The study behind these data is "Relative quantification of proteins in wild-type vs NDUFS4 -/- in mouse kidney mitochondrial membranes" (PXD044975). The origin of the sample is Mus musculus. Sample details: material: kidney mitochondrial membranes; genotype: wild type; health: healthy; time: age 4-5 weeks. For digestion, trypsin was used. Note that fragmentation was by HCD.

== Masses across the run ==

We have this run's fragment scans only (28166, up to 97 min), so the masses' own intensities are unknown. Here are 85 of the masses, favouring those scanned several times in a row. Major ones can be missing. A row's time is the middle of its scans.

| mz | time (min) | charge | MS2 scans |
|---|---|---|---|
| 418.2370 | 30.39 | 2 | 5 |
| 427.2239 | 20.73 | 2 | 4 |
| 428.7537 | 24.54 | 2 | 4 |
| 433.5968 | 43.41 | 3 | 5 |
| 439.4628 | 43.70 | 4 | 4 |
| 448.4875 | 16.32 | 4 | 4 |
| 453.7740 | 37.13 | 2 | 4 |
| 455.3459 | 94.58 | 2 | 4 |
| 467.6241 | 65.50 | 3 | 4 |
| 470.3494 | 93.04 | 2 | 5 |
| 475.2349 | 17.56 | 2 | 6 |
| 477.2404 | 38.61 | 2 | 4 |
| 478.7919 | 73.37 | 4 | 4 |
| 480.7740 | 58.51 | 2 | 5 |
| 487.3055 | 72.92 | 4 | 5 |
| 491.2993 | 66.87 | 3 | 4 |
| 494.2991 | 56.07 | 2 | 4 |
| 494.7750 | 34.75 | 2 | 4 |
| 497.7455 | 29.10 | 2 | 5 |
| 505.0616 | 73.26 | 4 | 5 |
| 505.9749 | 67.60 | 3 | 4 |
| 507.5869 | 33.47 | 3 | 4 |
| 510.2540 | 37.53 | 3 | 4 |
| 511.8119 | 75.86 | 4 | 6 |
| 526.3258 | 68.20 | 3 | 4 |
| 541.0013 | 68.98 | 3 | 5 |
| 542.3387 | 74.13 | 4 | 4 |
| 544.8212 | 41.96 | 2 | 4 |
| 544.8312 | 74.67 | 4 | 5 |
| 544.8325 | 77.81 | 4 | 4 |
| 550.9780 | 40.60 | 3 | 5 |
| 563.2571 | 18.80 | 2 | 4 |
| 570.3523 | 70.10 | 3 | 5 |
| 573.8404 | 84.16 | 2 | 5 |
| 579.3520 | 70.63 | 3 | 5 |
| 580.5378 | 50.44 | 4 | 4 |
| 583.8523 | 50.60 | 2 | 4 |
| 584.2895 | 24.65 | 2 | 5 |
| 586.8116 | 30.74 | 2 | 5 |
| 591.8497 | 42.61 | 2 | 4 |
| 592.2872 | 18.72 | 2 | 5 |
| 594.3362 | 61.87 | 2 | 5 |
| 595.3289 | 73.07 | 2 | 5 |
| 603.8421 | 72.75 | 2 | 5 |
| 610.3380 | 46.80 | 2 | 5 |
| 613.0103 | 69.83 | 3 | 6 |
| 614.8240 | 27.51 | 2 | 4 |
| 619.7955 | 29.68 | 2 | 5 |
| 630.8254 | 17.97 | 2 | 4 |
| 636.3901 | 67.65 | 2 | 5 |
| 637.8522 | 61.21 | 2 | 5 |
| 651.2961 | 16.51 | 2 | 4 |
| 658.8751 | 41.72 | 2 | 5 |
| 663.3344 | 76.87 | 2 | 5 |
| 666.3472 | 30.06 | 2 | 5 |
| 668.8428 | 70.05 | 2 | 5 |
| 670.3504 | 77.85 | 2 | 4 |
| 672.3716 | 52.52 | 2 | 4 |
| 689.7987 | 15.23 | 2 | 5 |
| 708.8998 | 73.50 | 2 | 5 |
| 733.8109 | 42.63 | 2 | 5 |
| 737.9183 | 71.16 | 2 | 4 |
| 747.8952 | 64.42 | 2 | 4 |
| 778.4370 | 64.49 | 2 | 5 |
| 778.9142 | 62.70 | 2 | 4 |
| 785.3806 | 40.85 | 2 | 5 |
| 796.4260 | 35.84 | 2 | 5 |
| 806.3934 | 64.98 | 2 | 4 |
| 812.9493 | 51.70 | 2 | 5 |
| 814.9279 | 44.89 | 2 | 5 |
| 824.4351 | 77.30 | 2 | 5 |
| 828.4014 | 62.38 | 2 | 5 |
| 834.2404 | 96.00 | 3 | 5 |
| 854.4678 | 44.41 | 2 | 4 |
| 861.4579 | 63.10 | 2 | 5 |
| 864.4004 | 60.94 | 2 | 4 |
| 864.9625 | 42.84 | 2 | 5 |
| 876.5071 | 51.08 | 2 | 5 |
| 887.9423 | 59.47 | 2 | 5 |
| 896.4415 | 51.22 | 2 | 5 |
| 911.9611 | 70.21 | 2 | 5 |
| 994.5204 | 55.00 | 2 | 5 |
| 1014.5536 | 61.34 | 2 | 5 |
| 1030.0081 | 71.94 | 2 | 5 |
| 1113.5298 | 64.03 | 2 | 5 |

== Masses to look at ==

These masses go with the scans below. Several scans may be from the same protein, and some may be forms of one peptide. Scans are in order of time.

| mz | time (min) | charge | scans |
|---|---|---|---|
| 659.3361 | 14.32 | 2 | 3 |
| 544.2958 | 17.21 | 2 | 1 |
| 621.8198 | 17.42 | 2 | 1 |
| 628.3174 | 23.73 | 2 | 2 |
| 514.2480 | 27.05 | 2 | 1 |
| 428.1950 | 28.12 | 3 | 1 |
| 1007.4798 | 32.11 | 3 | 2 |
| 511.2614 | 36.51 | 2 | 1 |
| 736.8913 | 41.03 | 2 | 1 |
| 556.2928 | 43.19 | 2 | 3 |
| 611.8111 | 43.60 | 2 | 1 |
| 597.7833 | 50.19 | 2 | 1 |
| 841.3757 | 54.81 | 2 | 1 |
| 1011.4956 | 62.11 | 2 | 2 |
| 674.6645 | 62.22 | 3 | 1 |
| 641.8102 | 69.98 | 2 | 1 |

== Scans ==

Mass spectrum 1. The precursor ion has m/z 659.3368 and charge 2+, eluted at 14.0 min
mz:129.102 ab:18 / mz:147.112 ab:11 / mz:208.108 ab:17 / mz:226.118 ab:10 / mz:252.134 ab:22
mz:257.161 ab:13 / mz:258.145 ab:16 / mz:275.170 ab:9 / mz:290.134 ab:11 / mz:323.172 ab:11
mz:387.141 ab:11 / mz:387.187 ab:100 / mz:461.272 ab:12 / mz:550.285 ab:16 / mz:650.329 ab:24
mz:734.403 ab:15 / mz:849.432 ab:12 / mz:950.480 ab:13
Best hit: QPAATDSSVSVQK [99%]
Source protein: Carnitine O-palmitoyltransferase 2, mitochondrial (Cpt2, P52825)
Ions assigned: y1-H2O at 129.102, y1 at 147.112, b2-H2O at 208.108, b2 at 226.118, y2-H2O at 257.161, y2-NH3 at 258.145, y2 at 275.170, y4 at 461.272, parent-H2O^2+ at 650.329, y7 at 734.403, y8 at 849.432, y9 at 950.480

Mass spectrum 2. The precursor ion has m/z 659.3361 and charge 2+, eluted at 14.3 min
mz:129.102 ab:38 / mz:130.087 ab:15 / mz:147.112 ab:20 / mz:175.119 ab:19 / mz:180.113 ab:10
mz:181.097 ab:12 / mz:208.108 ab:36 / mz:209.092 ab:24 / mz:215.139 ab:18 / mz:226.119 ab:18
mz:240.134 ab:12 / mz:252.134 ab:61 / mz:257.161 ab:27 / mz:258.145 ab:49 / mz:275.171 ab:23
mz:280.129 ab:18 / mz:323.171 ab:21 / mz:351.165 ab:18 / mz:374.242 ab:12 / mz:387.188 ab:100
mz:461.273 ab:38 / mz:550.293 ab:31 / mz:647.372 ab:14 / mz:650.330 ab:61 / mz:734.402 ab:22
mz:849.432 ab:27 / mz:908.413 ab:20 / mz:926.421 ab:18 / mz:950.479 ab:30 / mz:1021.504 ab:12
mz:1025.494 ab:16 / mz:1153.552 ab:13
The same precursor as scan 1 and at about the same time. Shared peaks include that scan's b2, y1, y2, y4, y7, y8 and y9.
Best hit: QPAATDSSVSVQK [99%]
Source protein: Carnitine O-palmitoyltransferase 2, mitochondrial (Cpt2, P52825)
Ions assigned: y1-H2O at 129.102, y1-NH3 at 130.087, y1 at 147.112, b2-H2O at 208.108, b2-NH3 at 209.092, b2 at 226.119, int(PAA) at 240.134, y2-H2O at 257.161, y2-NH3 at 258.145, y2 at 275.171, b3-NH3 at 280.129, b4-NH3 at 351.165, y3 at 374.242, y4 at 461.273, y6 at 647.372, parent-H2O^2+ at 650.330, y7 at 734.402, y8 at 849.432, b10-H2O at 926.421, y9 at 950.479, y10 at 1021.504, b11-H2O at 1025.494, b12-H2O at 1153.552

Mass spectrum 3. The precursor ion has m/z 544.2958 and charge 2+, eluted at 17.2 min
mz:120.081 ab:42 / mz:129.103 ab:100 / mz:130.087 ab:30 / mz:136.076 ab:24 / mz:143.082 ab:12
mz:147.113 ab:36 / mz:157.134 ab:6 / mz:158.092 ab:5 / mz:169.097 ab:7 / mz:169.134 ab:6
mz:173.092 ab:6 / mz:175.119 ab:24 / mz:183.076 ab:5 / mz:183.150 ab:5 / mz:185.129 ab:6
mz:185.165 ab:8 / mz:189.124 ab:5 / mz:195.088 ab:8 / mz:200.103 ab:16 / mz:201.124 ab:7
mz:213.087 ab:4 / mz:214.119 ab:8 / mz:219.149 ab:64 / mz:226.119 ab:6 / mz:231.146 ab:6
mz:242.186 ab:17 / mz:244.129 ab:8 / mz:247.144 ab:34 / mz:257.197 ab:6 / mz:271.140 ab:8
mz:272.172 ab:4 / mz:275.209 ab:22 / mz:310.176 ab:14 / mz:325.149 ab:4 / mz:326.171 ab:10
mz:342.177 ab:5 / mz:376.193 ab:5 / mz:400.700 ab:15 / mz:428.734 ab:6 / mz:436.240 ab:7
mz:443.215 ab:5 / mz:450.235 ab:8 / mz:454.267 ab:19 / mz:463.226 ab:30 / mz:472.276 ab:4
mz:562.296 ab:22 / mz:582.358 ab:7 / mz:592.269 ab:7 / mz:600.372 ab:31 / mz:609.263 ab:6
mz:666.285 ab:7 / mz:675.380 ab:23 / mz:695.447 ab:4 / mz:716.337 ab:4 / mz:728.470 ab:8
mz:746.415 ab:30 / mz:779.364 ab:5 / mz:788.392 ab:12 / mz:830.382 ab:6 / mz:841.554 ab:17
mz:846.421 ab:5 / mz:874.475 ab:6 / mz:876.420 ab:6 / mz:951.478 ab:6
Best hit: AAAQALVSSGGR [99%]
Source protein: (3R)-3-hydroxyacyl-CoA dehydrogenase (Hsd17b8, P50171)
Ions assigned: b2 at 143.082, y1-NH3 at 158.092, y1 at 175.119, b3 at 214.119, int(AAQ) at 271.140, b4-NH3 at 325.149, b4 at 342.177, y4 at 376.193, y9-H2O^2+ at 428.734, y5 at 463.226, y6 at 562.296, y7 at 675.380, y8 at 746.415, y9 at 874.475

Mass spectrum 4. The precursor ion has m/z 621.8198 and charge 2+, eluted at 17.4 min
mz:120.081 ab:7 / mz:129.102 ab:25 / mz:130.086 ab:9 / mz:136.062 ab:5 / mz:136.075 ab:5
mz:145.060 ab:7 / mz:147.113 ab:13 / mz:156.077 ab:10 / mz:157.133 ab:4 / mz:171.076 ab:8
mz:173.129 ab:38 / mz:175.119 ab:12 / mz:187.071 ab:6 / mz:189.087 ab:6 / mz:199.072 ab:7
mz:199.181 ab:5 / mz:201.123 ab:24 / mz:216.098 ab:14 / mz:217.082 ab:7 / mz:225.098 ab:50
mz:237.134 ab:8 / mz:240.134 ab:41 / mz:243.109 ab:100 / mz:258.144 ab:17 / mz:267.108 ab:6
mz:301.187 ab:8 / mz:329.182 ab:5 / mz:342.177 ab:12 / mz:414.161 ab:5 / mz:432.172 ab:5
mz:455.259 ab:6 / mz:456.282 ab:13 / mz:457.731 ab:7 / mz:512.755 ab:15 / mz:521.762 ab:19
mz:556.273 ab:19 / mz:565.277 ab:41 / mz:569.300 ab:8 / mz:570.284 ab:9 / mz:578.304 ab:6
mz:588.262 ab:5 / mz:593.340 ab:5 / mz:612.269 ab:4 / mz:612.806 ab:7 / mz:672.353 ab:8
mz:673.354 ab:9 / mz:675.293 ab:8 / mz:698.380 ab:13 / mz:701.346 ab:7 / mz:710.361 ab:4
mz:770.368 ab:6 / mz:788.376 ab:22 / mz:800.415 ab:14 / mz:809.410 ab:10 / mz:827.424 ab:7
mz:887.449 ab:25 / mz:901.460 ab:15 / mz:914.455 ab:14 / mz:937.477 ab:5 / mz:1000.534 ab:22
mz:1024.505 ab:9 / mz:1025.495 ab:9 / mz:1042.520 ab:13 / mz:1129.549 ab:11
Best hit: ISGASEKDIVHS [99%]
Source protein: Glutamate dehydrogenase 1, mitochondrial (Glud1, P26443)
Ions assigned: int(SG) at 145.060, a2 at 173.129, int(SE-CO) at 189.087, int(SE-H2O) at 199.072, b2 at 201.123, int(SGA) at 216.098, int(SE) at 217.082, y2-H2O at 225.098, int(VH) at 237.134, b3-H2O at 240.134, y2 at 243.109, b3 at 258.144, a4 at 301.187, b4 at 329.182, y3 at 342.177, y4 at 455.259, int(KDIV) at 456.282, y8^2+ at 457.731, y10-H2O^2+ at 512.755, y10^2+ at 521.762, y11-H2O^2+ at 556.273, y11^2+ at 565.277, b11^2+ at 569.300, y5 at 570.284, parent-H2O^2+ at 612.806, b7 at 673.354, y6 at 698.380, b8-H2O at 770.368, b8 at 788.376, y7-H2O at 809.410, y7 at 827.424, b9 at 901.460, y8 at 914.455, b10 at 1000.534, y10-H2O at 1024.505, y10-NH3 at 1025.495, y10 at 1042.520, y11 at 1129.549

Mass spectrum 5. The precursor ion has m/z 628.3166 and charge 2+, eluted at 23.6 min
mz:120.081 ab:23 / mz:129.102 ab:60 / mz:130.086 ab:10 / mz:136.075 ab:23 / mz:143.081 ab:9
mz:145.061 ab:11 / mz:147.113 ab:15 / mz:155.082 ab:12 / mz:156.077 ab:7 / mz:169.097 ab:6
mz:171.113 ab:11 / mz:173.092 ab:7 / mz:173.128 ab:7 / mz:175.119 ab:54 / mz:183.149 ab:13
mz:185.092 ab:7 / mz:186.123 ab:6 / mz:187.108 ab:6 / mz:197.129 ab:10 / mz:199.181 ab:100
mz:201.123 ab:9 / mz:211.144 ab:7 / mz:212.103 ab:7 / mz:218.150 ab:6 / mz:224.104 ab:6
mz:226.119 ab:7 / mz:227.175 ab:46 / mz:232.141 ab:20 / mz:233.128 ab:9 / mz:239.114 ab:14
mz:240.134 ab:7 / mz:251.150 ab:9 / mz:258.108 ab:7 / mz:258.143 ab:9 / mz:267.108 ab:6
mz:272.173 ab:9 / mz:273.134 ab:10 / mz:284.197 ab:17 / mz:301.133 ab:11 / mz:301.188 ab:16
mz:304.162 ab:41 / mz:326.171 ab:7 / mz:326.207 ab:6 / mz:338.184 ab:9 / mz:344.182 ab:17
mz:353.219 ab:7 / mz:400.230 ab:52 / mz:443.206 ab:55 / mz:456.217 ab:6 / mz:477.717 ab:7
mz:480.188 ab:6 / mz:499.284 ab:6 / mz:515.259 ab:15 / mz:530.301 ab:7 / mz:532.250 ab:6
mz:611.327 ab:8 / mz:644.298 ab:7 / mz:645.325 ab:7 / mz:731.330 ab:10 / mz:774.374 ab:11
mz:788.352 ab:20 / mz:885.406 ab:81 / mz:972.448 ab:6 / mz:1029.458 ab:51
Best hit: LLGSPGSEDGAPR [99%]
Source protein: (3R)-3-hydroxyacyl-CoA dehydrogenase (Hsd17b8, P50171)
Ions assigned: int(GS) at 145.061, int(PG) at 155.082, int(AP) at 169.097, int(LG) at 171.113, y1 at 175.119, int(SP) at 185.092, a2 at 199.181, int(GAP) at 226.119, b2 at 227.175, int(LGS-H2O) at 240.134, int(LGS) at 258.143, y2 at 272.173, b3 at 284.197, b4-H2O at 353.219, y4 at 400.230, y9^2+ at 443.206, y10-H2O^2+ at 477.717, y5 at 515.259, y6 at 644.298, y7 at 731.330, y8 at 788.352, y9 at 885.406, y11 at 1029.458

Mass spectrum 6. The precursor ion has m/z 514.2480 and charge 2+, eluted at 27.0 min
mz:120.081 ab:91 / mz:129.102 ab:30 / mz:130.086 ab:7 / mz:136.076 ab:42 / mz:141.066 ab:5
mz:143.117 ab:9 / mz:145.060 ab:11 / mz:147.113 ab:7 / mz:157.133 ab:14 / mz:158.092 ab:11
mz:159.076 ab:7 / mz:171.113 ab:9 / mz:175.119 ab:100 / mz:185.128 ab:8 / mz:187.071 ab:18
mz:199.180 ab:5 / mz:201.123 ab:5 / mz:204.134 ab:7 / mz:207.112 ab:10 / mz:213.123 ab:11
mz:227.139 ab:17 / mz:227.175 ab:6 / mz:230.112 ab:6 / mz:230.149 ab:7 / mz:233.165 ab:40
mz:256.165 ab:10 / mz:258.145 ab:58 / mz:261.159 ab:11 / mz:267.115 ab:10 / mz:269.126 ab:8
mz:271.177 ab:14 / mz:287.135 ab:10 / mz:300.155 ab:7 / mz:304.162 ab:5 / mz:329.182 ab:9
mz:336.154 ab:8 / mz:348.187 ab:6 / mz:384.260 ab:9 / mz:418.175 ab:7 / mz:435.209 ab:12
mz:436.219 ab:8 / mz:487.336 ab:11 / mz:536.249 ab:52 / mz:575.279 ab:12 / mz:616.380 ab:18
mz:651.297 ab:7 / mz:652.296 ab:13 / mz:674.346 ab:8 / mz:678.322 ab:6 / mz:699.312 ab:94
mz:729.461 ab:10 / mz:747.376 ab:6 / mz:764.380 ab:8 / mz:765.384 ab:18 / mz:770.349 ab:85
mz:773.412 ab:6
Best hit: SGLAYTMER [99%]
Source protein: Glutamate dehydrogenase 1, mitochondrial (Glud1, P26443)
Ions assigned: imm(Y) at 136.076, int(GL-CO) at 143.117, b2 at 145.060, int(LA-CO) at 157.133, y1-NH3 at 158.092, int(GL) at 171.113, y1 at 175.119, int(LA) at 185.128, a3 at 230.149, b3 at 258.145, y2-NH3 at 287.135, y2 at 304.162, b4 at 329.182, int(AYT) at 336.154, y3-NH3 at 418.175, y4 at 536.249, b6-H2O at 575.279, y5 at 699.312, y6 at 770.349

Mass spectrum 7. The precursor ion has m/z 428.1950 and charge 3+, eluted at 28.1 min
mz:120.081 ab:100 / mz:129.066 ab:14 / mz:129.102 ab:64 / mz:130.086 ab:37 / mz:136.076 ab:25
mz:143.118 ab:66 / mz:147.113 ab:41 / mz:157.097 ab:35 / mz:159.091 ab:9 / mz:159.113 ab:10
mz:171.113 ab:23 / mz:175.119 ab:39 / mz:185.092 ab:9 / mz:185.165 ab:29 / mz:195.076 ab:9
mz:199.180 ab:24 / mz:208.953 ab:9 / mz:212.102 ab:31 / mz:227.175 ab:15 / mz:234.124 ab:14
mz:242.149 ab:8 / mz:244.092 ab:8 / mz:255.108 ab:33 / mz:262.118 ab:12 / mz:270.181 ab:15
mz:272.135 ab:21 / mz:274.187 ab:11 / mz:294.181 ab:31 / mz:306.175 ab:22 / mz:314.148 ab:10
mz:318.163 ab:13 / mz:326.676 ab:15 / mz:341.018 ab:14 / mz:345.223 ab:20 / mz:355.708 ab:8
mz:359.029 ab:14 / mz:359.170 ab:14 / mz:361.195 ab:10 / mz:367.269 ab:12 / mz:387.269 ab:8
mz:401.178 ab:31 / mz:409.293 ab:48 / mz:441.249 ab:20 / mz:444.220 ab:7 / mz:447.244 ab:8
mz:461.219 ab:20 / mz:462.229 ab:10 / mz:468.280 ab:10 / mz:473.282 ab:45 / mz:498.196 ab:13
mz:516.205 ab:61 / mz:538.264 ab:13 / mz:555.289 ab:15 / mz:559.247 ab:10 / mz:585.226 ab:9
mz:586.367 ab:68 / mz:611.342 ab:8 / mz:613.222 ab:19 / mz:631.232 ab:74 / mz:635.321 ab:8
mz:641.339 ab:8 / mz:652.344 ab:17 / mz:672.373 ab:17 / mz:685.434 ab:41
Best hit: DREDDPNFFK [99%]
Source protein: Glutamate dehydrogenase 1, mitochondrial (Glud1, P26443)
Ions assigned: imm(F) at 120.081, y1-H2O at 129.102, y1-NH3 at 130.086, y1 at 147.113, b2-NH3 at 255.108, b2 at 272.135, y2 at 294.181, y5-NH3^2+ at 318.163, y5^2+ at 326.676, int(PNF) at 359.170, b3 at 401.178, y3 at 441.249, b4-H2O at 498.196, b4 at 516.205, y4-NH3 at 538.264, y4 at 555.289, b5-H2O at 613.222, b5 at 631.232, y5-NH3 at 635.321, y5 at 652.344

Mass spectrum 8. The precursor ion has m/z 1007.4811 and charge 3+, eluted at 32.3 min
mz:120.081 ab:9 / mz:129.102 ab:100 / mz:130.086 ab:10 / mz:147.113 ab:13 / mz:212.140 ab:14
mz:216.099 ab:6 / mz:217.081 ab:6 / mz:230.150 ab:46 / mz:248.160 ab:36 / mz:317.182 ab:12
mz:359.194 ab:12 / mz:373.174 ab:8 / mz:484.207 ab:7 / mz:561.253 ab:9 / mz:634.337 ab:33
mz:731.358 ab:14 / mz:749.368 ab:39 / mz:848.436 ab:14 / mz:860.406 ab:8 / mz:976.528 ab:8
Best hit: unassigned

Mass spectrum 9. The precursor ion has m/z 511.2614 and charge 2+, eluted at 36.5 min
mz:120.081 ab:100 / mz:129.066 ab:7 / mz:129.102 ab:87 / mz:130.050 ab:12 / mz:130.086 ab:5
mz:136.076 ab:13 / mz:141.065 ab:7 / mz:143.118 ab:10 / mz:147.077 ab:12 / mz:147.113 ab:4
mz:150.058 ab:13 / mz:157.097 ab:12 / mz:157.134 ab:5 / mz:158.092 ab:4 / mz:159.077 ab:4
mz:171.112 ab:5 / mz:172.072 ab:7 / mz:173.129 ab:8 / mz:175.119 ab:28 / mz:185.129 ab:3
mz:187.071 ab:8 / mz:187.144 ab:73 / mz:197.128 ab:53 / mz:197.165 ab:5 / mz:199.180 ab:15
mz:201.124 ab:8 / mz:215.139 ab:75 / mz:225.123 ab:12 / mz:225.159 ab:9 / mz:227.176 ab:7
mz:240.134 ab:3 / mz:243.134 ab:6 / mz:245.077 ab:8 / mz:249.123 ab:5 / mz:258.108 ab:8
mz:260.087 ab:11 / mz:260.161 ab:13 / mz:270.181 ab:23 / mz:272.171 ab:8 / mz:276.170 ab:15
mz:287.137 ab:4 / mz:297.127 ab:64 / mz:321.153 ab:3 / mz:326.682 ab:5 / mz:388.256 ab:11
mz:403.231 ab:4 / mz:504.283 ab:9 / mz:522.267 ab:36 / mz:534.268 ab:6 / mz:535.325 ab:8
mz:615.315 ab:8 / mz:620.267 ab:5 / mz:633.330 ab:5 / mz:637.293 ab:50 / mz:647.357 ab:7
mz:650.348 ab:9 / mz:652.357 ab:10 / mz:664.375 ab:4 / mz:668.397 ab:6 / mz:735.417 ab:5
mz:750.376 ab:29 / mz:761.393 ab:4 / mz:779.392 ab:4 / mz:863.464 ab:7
Best hit: ELEDFKLQ [85%]; or another sequence or form [15%]
Source protein: Glutamate dehydrogenase 1, mitochondrial (Glud1, P26443)
Ions assigned: imm(F) at 120.081, y1-H2O at 129.066, y1-NH3 at 130.050, y1 at 147.077, a2 at 215.139, b2-H2O at 225.123, b2 at 243.134, y2 at 260.161, y3 at 388.256, int(DFKL) at 504.283, y4 at 535.325, y5-NH3 at 633.330, y5 at 650.348, y6 at 779.392

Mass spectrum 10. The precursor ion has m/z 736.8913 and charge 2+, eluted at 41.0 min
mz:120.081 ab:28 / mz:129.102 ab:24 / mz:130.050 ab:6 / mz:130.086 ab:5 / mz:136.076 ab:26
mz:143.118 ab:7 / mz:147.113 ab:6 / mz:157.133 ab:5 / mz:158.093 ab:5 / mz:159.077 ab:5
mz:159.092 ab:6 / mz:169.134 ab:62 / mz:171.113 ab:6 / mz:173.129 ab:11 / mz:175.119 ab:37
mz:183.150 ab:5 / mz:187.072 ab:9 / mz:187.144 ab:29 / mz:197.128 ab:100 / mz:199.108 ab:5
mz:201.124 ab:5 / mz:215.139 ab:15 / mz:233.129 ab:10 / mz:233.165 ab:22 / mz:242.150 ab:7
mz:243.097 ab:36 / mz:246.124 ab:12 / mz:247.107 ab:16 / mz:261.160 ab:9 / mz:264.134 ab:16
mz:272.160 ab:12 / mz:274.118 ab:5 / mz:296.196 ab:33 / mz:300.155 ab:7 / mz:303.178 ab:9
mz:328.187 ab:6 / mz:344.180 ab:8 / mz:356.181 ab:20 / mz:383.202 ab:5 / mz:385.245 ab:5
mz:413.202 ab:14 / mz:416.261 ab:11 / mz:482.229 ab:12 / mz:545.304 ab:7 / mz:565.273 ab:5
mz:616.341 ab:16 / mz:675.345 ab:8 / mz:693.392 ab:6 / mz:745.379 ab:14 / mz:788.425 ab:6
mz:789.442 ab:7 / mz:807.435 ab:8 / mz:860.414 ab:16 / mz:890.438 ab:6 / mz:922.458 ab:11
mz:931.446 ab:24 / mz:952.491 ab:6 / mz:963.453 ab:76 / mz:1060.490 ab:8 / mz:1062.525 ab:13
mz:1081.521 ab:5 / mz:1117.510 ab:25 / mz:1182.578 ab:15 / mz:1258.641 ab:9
Best hit: TIPVVPTAEFQDR [80%]; or another sequence or form [20%]
Source protein: Glutamate dehydrogenase 1, mitochondrial (Glud1, P26443), if the peptide is right
Ions assigned: imm(F) at 120.081, y1-NH3 at 158.093, y1 at 175.119, a2 at 187.144, b2-H2O at 197.128, b2 at 215.139, int(PVV) at 296.196, y8^2+ at 482.229, y4 at 565.273, y8 at 963.453, y9 at 1062.525, y11 at 1258.641

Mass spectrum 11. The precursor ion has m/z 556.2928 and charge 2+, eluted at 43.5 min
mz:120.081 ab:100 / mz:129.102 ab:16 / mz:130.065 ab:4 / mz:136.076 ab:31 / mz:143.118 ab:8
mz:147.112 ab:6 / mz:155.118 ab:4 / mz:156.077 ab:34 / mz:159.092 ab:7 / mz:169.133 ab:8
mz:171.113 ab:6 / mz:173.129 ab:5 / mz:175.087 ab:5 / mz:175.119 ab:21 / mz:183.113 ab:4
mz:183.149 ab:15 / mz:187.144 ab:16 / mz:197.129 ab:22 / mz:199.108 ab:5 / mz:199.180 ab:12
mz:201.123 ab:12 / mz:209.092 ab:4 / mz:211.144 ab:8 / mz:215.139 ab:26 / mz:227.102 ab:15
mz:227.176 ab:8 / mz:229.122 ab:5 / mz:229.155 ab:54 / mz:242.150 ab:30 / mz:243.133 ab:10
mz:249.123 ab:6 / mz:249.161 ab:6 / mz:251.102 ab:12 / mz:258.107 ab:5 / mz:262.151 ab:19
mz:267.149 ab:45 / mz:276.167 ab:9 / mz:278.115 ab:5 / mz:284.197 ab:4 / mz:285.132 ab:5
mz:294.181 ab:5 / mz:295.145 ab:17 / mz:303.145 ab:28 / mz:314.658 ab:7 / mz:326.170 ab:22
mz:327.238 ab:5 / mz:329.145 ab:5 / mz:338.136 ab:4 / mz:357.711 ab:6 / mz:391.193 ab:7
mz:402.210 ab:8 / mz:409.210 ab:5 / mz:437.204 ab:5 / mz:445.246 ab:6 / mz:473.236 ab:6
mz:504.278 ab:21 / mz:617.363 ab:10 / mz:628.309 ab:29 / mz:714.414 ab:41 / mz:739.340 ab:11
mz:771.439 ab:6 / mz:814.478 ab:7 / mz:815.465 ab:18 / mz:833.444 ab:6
Best hit: AGLLEPEVFH [99%]
Source protein: Carnitine O-palmitoyltransferase 2, mitochondrial (Cpt2, P52825)
Ions assigned: imm(F) at 120.081, y1 at 156.077, b3 at 242.150, int(GLL) at 284.197, y2-H2O at 285.132, y2 at 303.145, y5^2+ at 314.658, int(PEV) at 326.170, y3 at 402.210, int(PEVF) at 473.236, y5 at 628.309, y6-H2O at 739.340

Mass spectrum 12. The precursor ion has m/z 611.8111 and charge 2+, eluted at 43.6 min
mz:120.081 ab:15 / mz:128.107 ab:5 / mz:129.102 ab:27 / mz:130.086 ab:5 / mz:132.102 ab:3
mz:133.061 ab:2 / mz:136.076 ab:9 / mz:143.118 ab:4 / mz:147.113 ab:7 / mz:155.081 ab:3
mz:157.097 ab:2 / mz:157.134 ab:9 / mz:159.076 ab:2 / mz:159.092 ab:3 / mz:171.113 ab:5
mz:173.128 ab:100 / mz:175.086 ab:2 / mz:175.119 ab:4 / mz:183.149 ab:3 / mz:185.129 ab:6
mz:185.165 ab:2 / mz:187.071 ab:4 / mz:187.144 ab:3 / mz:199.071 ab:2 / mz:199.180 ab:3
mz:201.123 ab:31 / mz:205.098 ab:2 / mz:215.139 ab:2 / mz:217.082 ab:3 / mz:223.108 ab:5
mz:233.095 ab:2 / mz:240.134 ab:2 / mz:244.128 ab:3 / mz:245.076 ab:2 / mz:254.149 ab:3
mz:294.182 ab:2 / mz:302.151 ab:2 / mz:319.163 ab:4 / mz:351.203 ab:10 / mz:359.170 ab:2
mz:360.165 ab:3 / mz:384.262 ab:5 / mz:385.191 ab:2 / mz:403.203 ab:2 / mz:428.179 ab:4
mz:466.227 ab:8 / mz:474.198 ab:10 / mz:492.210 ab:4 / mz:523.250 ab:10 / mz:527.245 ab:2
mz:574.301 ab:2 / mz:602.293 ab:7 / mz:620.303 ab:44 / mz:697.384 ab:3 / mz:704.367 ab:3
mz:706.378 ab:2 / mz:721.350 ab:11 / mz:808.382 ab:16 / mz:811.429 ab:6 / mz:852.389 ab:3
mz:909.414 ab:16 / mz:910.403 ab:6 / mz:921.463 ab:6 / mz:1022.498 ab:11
Best hit: SILGMTPGFGDK [99%]
Source protein: Glutamate dehydrogenase 1, mitochondrial (Glud1, P26443)
Ions assigned: imm(F) at 120.081, y1-H2O at 129.102, y1-NH3 at 130.086, int(LG-CO) at 143.118, y1 at 147.113, int(PG) at 155.081, int(LG) at 171.113, a2 at 173.128, b2 at 201.123, int(GF) at 205.098, int(MT) at 233.095, y2-H2O at 244.128, int(LGM) at 302.151, y3 at 319.163, int(PGFG) at 359.170, int(LGMT) at 403.203, y4 at 466.227, int(PGFGD) at 474.198, y5 at 523.250, y6-H2O at 602.293, y6 at 620.303, y7 at 721.350, y8 at 852.389, y9 at 909.414, y10 at 1022.498

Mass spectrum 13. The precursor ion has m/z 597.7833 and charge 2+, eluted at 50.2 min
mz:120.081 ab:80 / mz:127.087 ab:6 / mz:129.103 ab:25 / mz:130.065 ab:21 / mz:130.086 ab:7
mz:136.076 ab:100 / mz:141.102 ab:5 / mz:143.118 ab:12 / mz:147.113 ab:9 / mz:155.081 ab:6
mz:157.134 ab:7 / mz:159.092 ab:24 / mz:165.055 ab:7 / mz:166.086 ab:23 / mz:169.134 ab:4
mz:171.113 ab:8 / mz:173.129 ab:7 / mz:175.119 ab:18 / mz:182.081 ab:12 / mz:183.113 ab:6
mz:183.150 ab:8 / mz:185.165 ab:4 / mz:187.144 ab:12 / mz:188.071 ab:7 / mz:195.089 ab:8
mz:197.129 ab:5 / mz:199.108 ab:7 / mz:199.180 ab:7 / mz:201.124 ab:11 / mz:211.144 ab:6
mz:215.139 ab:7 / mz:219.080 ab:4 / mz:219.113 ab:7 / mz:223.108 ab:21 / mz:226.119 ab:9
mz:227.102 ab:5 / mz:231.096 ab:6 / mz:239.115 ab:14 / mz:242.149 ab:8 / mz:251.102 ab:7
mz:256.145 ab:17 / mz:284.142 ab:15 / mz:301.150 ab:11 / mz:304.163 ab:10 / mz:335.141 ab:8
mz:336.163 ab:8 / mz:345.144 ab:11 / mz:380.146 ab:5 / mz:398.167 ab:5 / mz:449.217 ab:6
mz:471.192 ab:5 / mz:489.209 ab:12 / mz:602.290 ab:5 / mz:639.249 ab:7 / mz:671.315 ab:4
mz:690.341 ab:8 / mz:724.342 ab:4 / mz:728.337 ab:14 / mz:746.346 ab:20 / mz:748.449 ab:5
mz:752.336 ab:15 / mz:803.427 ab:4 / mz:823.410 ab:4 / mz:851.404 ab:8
Best hit: HTSYISGPWF [99%]
Source protein: Carnitine O-palmitoyltransferase 2, mitochondrial (Cpt2, P52825)
Ions assigned: imm(F) at 120.081, int(GP-CO) at 127.087, imm(Y) at 136.076, int(GP) at 155.081, imm(W) at 159.092, y1 at 166.086, int(IS-CO) at 173.129, int(IS-H2O) at 183.113, int(IS) at 201.124, int(SY-CO) at 223.108, b2 at 239.115, int(SY) at 251.102, int(PW-CO) at 256.145, int(PW) at 284.142, b6-H2O^2+ at 336.163, y3 at 449.217, b4 at 489.209, b5 at 602.290, b6-H2O at 671.315, b7-H2O at 728.337, b7 at 746.346, y7-H2O at 851.404

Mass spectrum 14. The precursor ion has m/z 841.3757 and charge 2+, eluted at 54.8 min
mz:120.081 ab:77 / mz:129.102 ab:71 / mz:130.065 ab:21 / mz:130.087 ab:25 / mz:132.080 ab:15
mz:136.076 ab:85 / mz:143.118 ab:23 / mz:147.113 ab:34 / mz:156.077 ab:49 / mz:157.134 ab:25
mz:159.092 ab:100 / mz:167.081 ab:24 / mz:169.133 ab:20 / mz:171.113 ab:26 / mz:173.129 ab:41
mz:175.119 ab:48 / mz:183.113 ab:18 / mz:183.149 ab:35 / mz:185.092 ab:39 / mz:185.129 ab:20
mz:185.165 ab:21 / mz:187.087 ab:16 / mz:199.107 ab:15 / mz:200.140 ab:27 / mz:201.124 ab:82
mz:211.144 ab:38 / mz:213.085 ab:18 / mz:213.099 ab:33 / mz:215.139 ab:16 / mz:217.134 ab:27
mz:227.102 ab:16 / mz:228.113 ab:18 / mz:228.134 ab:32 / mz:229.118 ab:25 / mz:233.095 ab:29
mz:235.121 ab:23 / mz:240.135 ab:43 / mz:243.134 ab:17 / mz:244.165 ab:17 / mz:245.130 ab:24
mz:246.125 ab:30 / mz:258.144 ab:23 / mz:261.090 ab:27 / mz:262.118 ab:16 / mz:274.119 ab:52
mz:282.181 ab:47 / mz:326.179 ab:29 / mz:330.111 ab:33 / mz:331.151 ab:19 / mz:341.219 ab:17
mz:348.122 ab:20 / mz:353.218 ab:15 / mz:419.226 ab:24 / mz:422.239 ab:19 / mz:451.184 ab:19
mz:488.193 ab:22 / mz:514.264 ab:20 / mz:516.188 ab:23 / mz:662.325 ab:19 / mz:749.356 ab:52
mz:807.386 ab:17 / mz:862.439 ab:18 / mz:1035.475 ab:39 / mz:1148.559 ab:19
Best hit: EMSWIADTYASTIGH [90%]
Source protein: Glutamate dehydrogenase 1, mitochondrial (Glud1, P26443)
Ions assigned: imm(Y) at 136.076, y1 at 156.077, imm(W) at 159.092, y2 at 213.099, a2 at 233.095, b2 at 261.090, y3 at 326.179, b3-H2O at 330.111, b3 at 348.122, int(ADTY) at 451.184, y5 at 514.264, b4-H2O at 516.188, y10 at 1035.475, y11 at 1148.559

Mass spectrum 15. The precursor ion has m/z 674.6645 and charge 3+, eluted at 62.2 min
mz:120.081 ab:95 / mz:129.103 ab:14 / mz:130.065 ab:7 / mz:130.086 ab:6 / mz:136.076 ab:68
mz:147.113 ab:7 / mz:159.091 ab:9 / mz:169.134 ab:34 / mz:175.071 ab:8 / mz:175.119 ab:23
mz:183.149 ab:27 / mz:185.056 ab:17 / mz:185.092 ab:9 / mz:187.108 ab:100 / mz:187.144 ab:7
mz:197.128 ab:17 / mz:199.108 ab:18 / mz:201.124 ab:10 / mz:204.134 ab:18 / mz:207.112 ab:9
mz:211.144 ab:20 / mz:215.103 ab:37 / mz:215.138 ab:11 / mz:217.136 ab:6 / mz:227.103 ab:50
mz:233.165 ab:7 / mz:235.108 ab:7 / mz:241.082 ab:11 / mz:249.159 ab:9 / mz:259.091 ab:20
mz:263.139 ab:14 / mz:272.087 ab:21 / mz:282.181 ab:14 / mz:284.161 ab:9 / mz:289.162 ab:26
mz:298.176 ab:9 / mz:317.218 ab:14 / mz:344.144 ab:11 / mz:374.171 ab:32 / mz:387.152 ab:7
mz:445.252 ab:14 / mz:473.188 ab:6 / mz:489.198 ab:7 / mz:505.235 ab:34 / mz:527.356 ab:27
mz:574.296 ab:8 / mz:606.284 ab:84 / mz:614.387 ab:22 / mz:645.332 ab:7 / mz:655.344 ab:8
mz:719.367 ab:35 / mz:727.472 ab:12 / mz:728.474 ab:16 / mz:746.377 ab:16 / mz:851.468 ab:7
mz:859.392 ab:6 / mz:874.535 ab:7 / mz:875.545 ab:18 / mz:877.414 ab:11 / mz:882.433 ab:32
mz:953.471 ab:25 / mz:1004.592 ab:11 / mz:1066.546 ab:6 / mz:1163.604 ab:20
Best hit: DSSPVPEFPLAYLTSENR [99%]
Source protein: Carnitine O-palmitoyltransferase 2, mitochondrial (Cpt2, P52825)
Ions assigned: imm(F) at 120.081, imm(Y) at 136.076, a2 at 175.071, y1 at 175.119, b2-H2O at 185.056, b3-H2O at 272.087, int(PLA) at 282.181, int(SPV) at 284.161, y2 at 289.162, int(PEF) at 374.171, b4 at 387.152, y4 at 505.235, y5 at 606.284, int(PEFPLA) at 655.344, y6 at 719.367, b8 at 859.392, y7 at 882.433, y8 at 953.471, y9 at 1066.546, y10 at 1163.604

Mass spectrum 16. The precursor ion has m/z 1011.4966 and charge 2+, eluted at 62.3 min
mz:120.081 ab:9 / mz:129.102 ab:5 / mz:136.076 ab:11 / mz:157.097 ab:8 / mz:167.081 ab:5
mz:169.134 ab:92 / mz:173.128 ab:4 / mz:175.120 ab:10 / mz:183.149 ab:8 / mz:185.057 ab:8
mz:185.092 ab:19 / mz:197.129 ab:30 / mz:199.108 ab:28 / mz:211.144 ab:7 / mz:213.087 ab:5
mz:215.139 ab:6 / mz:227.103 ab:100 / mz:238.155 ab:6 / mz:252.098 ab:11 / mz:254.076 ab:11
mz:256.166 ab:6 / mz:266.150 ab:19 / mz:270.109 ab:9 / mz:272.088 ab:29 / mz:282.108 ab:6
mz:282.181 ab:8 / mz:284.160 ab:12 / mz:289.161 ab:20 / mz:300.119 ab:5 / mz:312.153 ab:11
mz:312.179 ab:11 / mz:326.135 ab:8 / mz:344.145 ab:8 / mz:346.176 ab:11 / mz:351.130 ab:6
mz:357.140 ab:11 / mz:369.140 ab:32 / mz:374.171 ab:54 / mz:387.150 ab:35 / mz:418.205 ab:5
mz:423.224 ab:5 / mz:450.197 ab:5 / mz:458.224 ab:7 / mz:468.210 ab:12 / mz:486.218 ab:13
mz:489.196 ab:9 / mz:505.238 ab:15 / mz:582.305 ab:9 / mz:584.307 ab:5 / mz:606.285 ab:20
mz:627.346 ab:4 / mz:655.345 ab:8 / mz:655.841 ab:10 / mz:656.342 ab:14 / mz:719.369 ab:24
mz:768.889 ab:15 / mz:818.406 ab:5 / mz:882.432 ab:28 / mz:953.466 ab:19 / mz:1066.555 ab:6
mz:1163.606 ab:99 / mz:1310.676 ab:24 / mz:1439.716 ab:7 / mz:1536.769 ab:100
The same neutral mass as scan 15, at another charge and at about the same time. Recurring here: that scan's y2, y4, y5, y6, y7, y8, y9 and y10.
Best hit: DSSPVPEFPLAYLTSENR [99%]
Source protein: Carnitine O-palmitoyltransferase 2, mitochondrial (Cpt2, P52825)
Ions assigned: imm(F) at 120.081, imm(Y) at 136.076, int(SP-CO) at 157.097, int(SP-H2O) at 167.081, int(PV-CO) at 169.134, y1 at 175.120, int(PL-CO) at 183.149, b2-H2O at 185.057, int(SP) at 185.092, int(PV) at 197.129, int(PE-CO) at 199.108, int(PL) at 211.144, int(LT) at 215.139, int(PE) at 227.103, int(SPV-H2O) at 266.150, b3-H2O at 272.088, int(PLA) at 282.181, int(SPV) at 284.160, y2 at 289.161, b4-H2O at 369.140, int(PEF) at 374.171, b4 at 387.150, y3 at 418.205, int(PVPE) at 423.224, a5 at 458.224, b5-H2O at 468.210, b5 at 486.218, y4 at 505.238, y10^2+ at 582.305, int(PEFPL) at 584.307, y5 at 606.285, int(PEFPLA) at 655.345, y11^2+ at 655.841, y11^2+ iso1 at 656.342, y6 at 719.369, y13^2+ at 768.889, y7 at 882.432, y8 at 953.466, y9 at 1066.555, y10 at 1163.606, y11 at 1310.676, y12 at 1439.716, y13 at 1536.769

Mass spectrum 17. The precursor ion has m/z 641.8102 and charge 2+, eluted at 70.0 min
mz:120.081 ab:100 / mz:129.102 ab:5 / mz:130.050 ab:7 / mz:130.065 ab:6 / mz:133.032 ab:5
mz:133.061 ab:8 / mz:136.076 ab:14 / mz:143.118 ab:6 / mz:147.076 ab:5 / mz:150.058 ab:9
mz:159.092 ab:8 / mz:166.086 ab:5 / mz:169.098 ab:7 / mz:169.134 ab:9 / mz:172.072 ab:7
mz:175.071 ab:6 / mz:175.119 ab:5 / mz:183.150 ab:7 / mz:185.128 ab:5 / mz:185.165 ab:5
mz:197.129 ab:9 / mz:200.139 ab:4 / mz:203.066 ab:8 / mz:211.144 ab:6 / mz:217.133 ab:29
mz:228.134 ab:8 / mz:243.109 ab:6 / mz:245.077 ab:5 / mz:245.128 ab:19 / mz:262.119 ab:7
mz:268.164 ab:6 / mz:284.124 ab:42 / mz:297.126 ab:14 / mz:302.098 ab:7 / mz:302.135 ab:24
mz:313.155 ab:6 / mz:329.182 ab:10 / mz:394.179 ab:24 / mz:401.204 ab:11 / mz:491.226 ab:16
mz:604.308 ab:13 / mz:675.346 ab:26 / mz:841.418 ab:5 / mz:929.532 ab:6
Best hit: DSVVLNFNPFM [99%]
Source protein: Carnitine O-palmitoyltransferase 2, mitochondrial (Cpt2, P52825)
Ions assigned: imm(F) at 120.081, y1 at 150.058, a2 at 175.071, int(LN-CO) at 200.139, b2 at 203.066, int(PF-CO) at 217.133, int(LN) at 228.134, int(PF) at 245.128, int(NF) at 262.119, b3-H2O at 284.124, y2 at 297.126, b3 at 302.135, y3 at 394.179, b4 at 401.204

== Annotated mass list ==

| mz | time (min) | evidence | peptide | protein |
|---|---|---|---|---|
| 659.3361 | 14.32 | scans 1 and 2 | QPAATDSSVSVQK | Cpt2 |
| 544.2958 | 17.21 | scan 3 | AAAQALVSSGGR | Hsd17b8 |
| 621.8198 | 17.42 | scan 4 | ISGASEKDIVHS | Glud1 |
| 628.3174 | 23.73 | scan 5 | LLGSPGSEDGAPR | Hsd17b8 |
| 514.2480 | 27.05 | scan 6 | SGLAYTMER | Glud1 |
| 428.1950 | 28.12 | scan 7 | DREDDPNFFK | Glud1 |
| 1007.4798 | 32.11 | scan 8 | unlabelled | - |
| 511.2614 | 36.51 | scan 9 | ELEDFKLQ | Glud1 |
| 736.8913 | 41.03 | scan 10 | TIPVVPTAEFQDR (uncertain) | Glud1, if the peptide is right |
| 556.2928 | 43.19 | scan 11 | AGLLEPEVFH | Cpt2 |
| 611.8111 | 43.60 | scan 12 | SILGMTPGFGDK | Glud1 |
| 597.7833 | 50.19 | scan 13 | HTSYISGPWF | Cpt2 |
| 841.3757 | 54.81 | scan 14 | EMSWIADTYASTIGH | Glud1 |
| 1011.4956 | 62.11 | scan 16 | DSSPVPEFPLAYLTSENR | Cpt2 |
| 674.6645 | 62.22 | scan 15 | DSSPVPEFPLAYLTSENR | Cpt2 |
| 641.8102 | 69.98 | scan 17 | DSVVLNFNPFM | Cpt2 |

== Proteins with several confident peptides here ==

- Scans 1, 2, 11, 13, 15, 16 and 17: 5 peptides of Carnitine O-palmitoyltransferase 2, mitochondrial (Cpt2, P52825). These scans cover residues 108-117, 125-135, 168-177, 279-296 and 402-414 of its 658 residues.
- Scans 3 and 5: 2 peptides of (3R)-3-hydroxyacyl-CoA dehydrogenase (Hsd17b8, P50171). These scans cover residues 52-64 and 135-146 of its 259 residues.
- Scans 4, 6, 7, 9, 12 and 14: 6 peptides of Glutamate dehydrogenase 1, mitochondrial (Glud1, P26443). These scans cover residues 59-68, 232-246, 291-302, 347-354 and 497-516 of its 558 residues. Scan 10 may belong here too.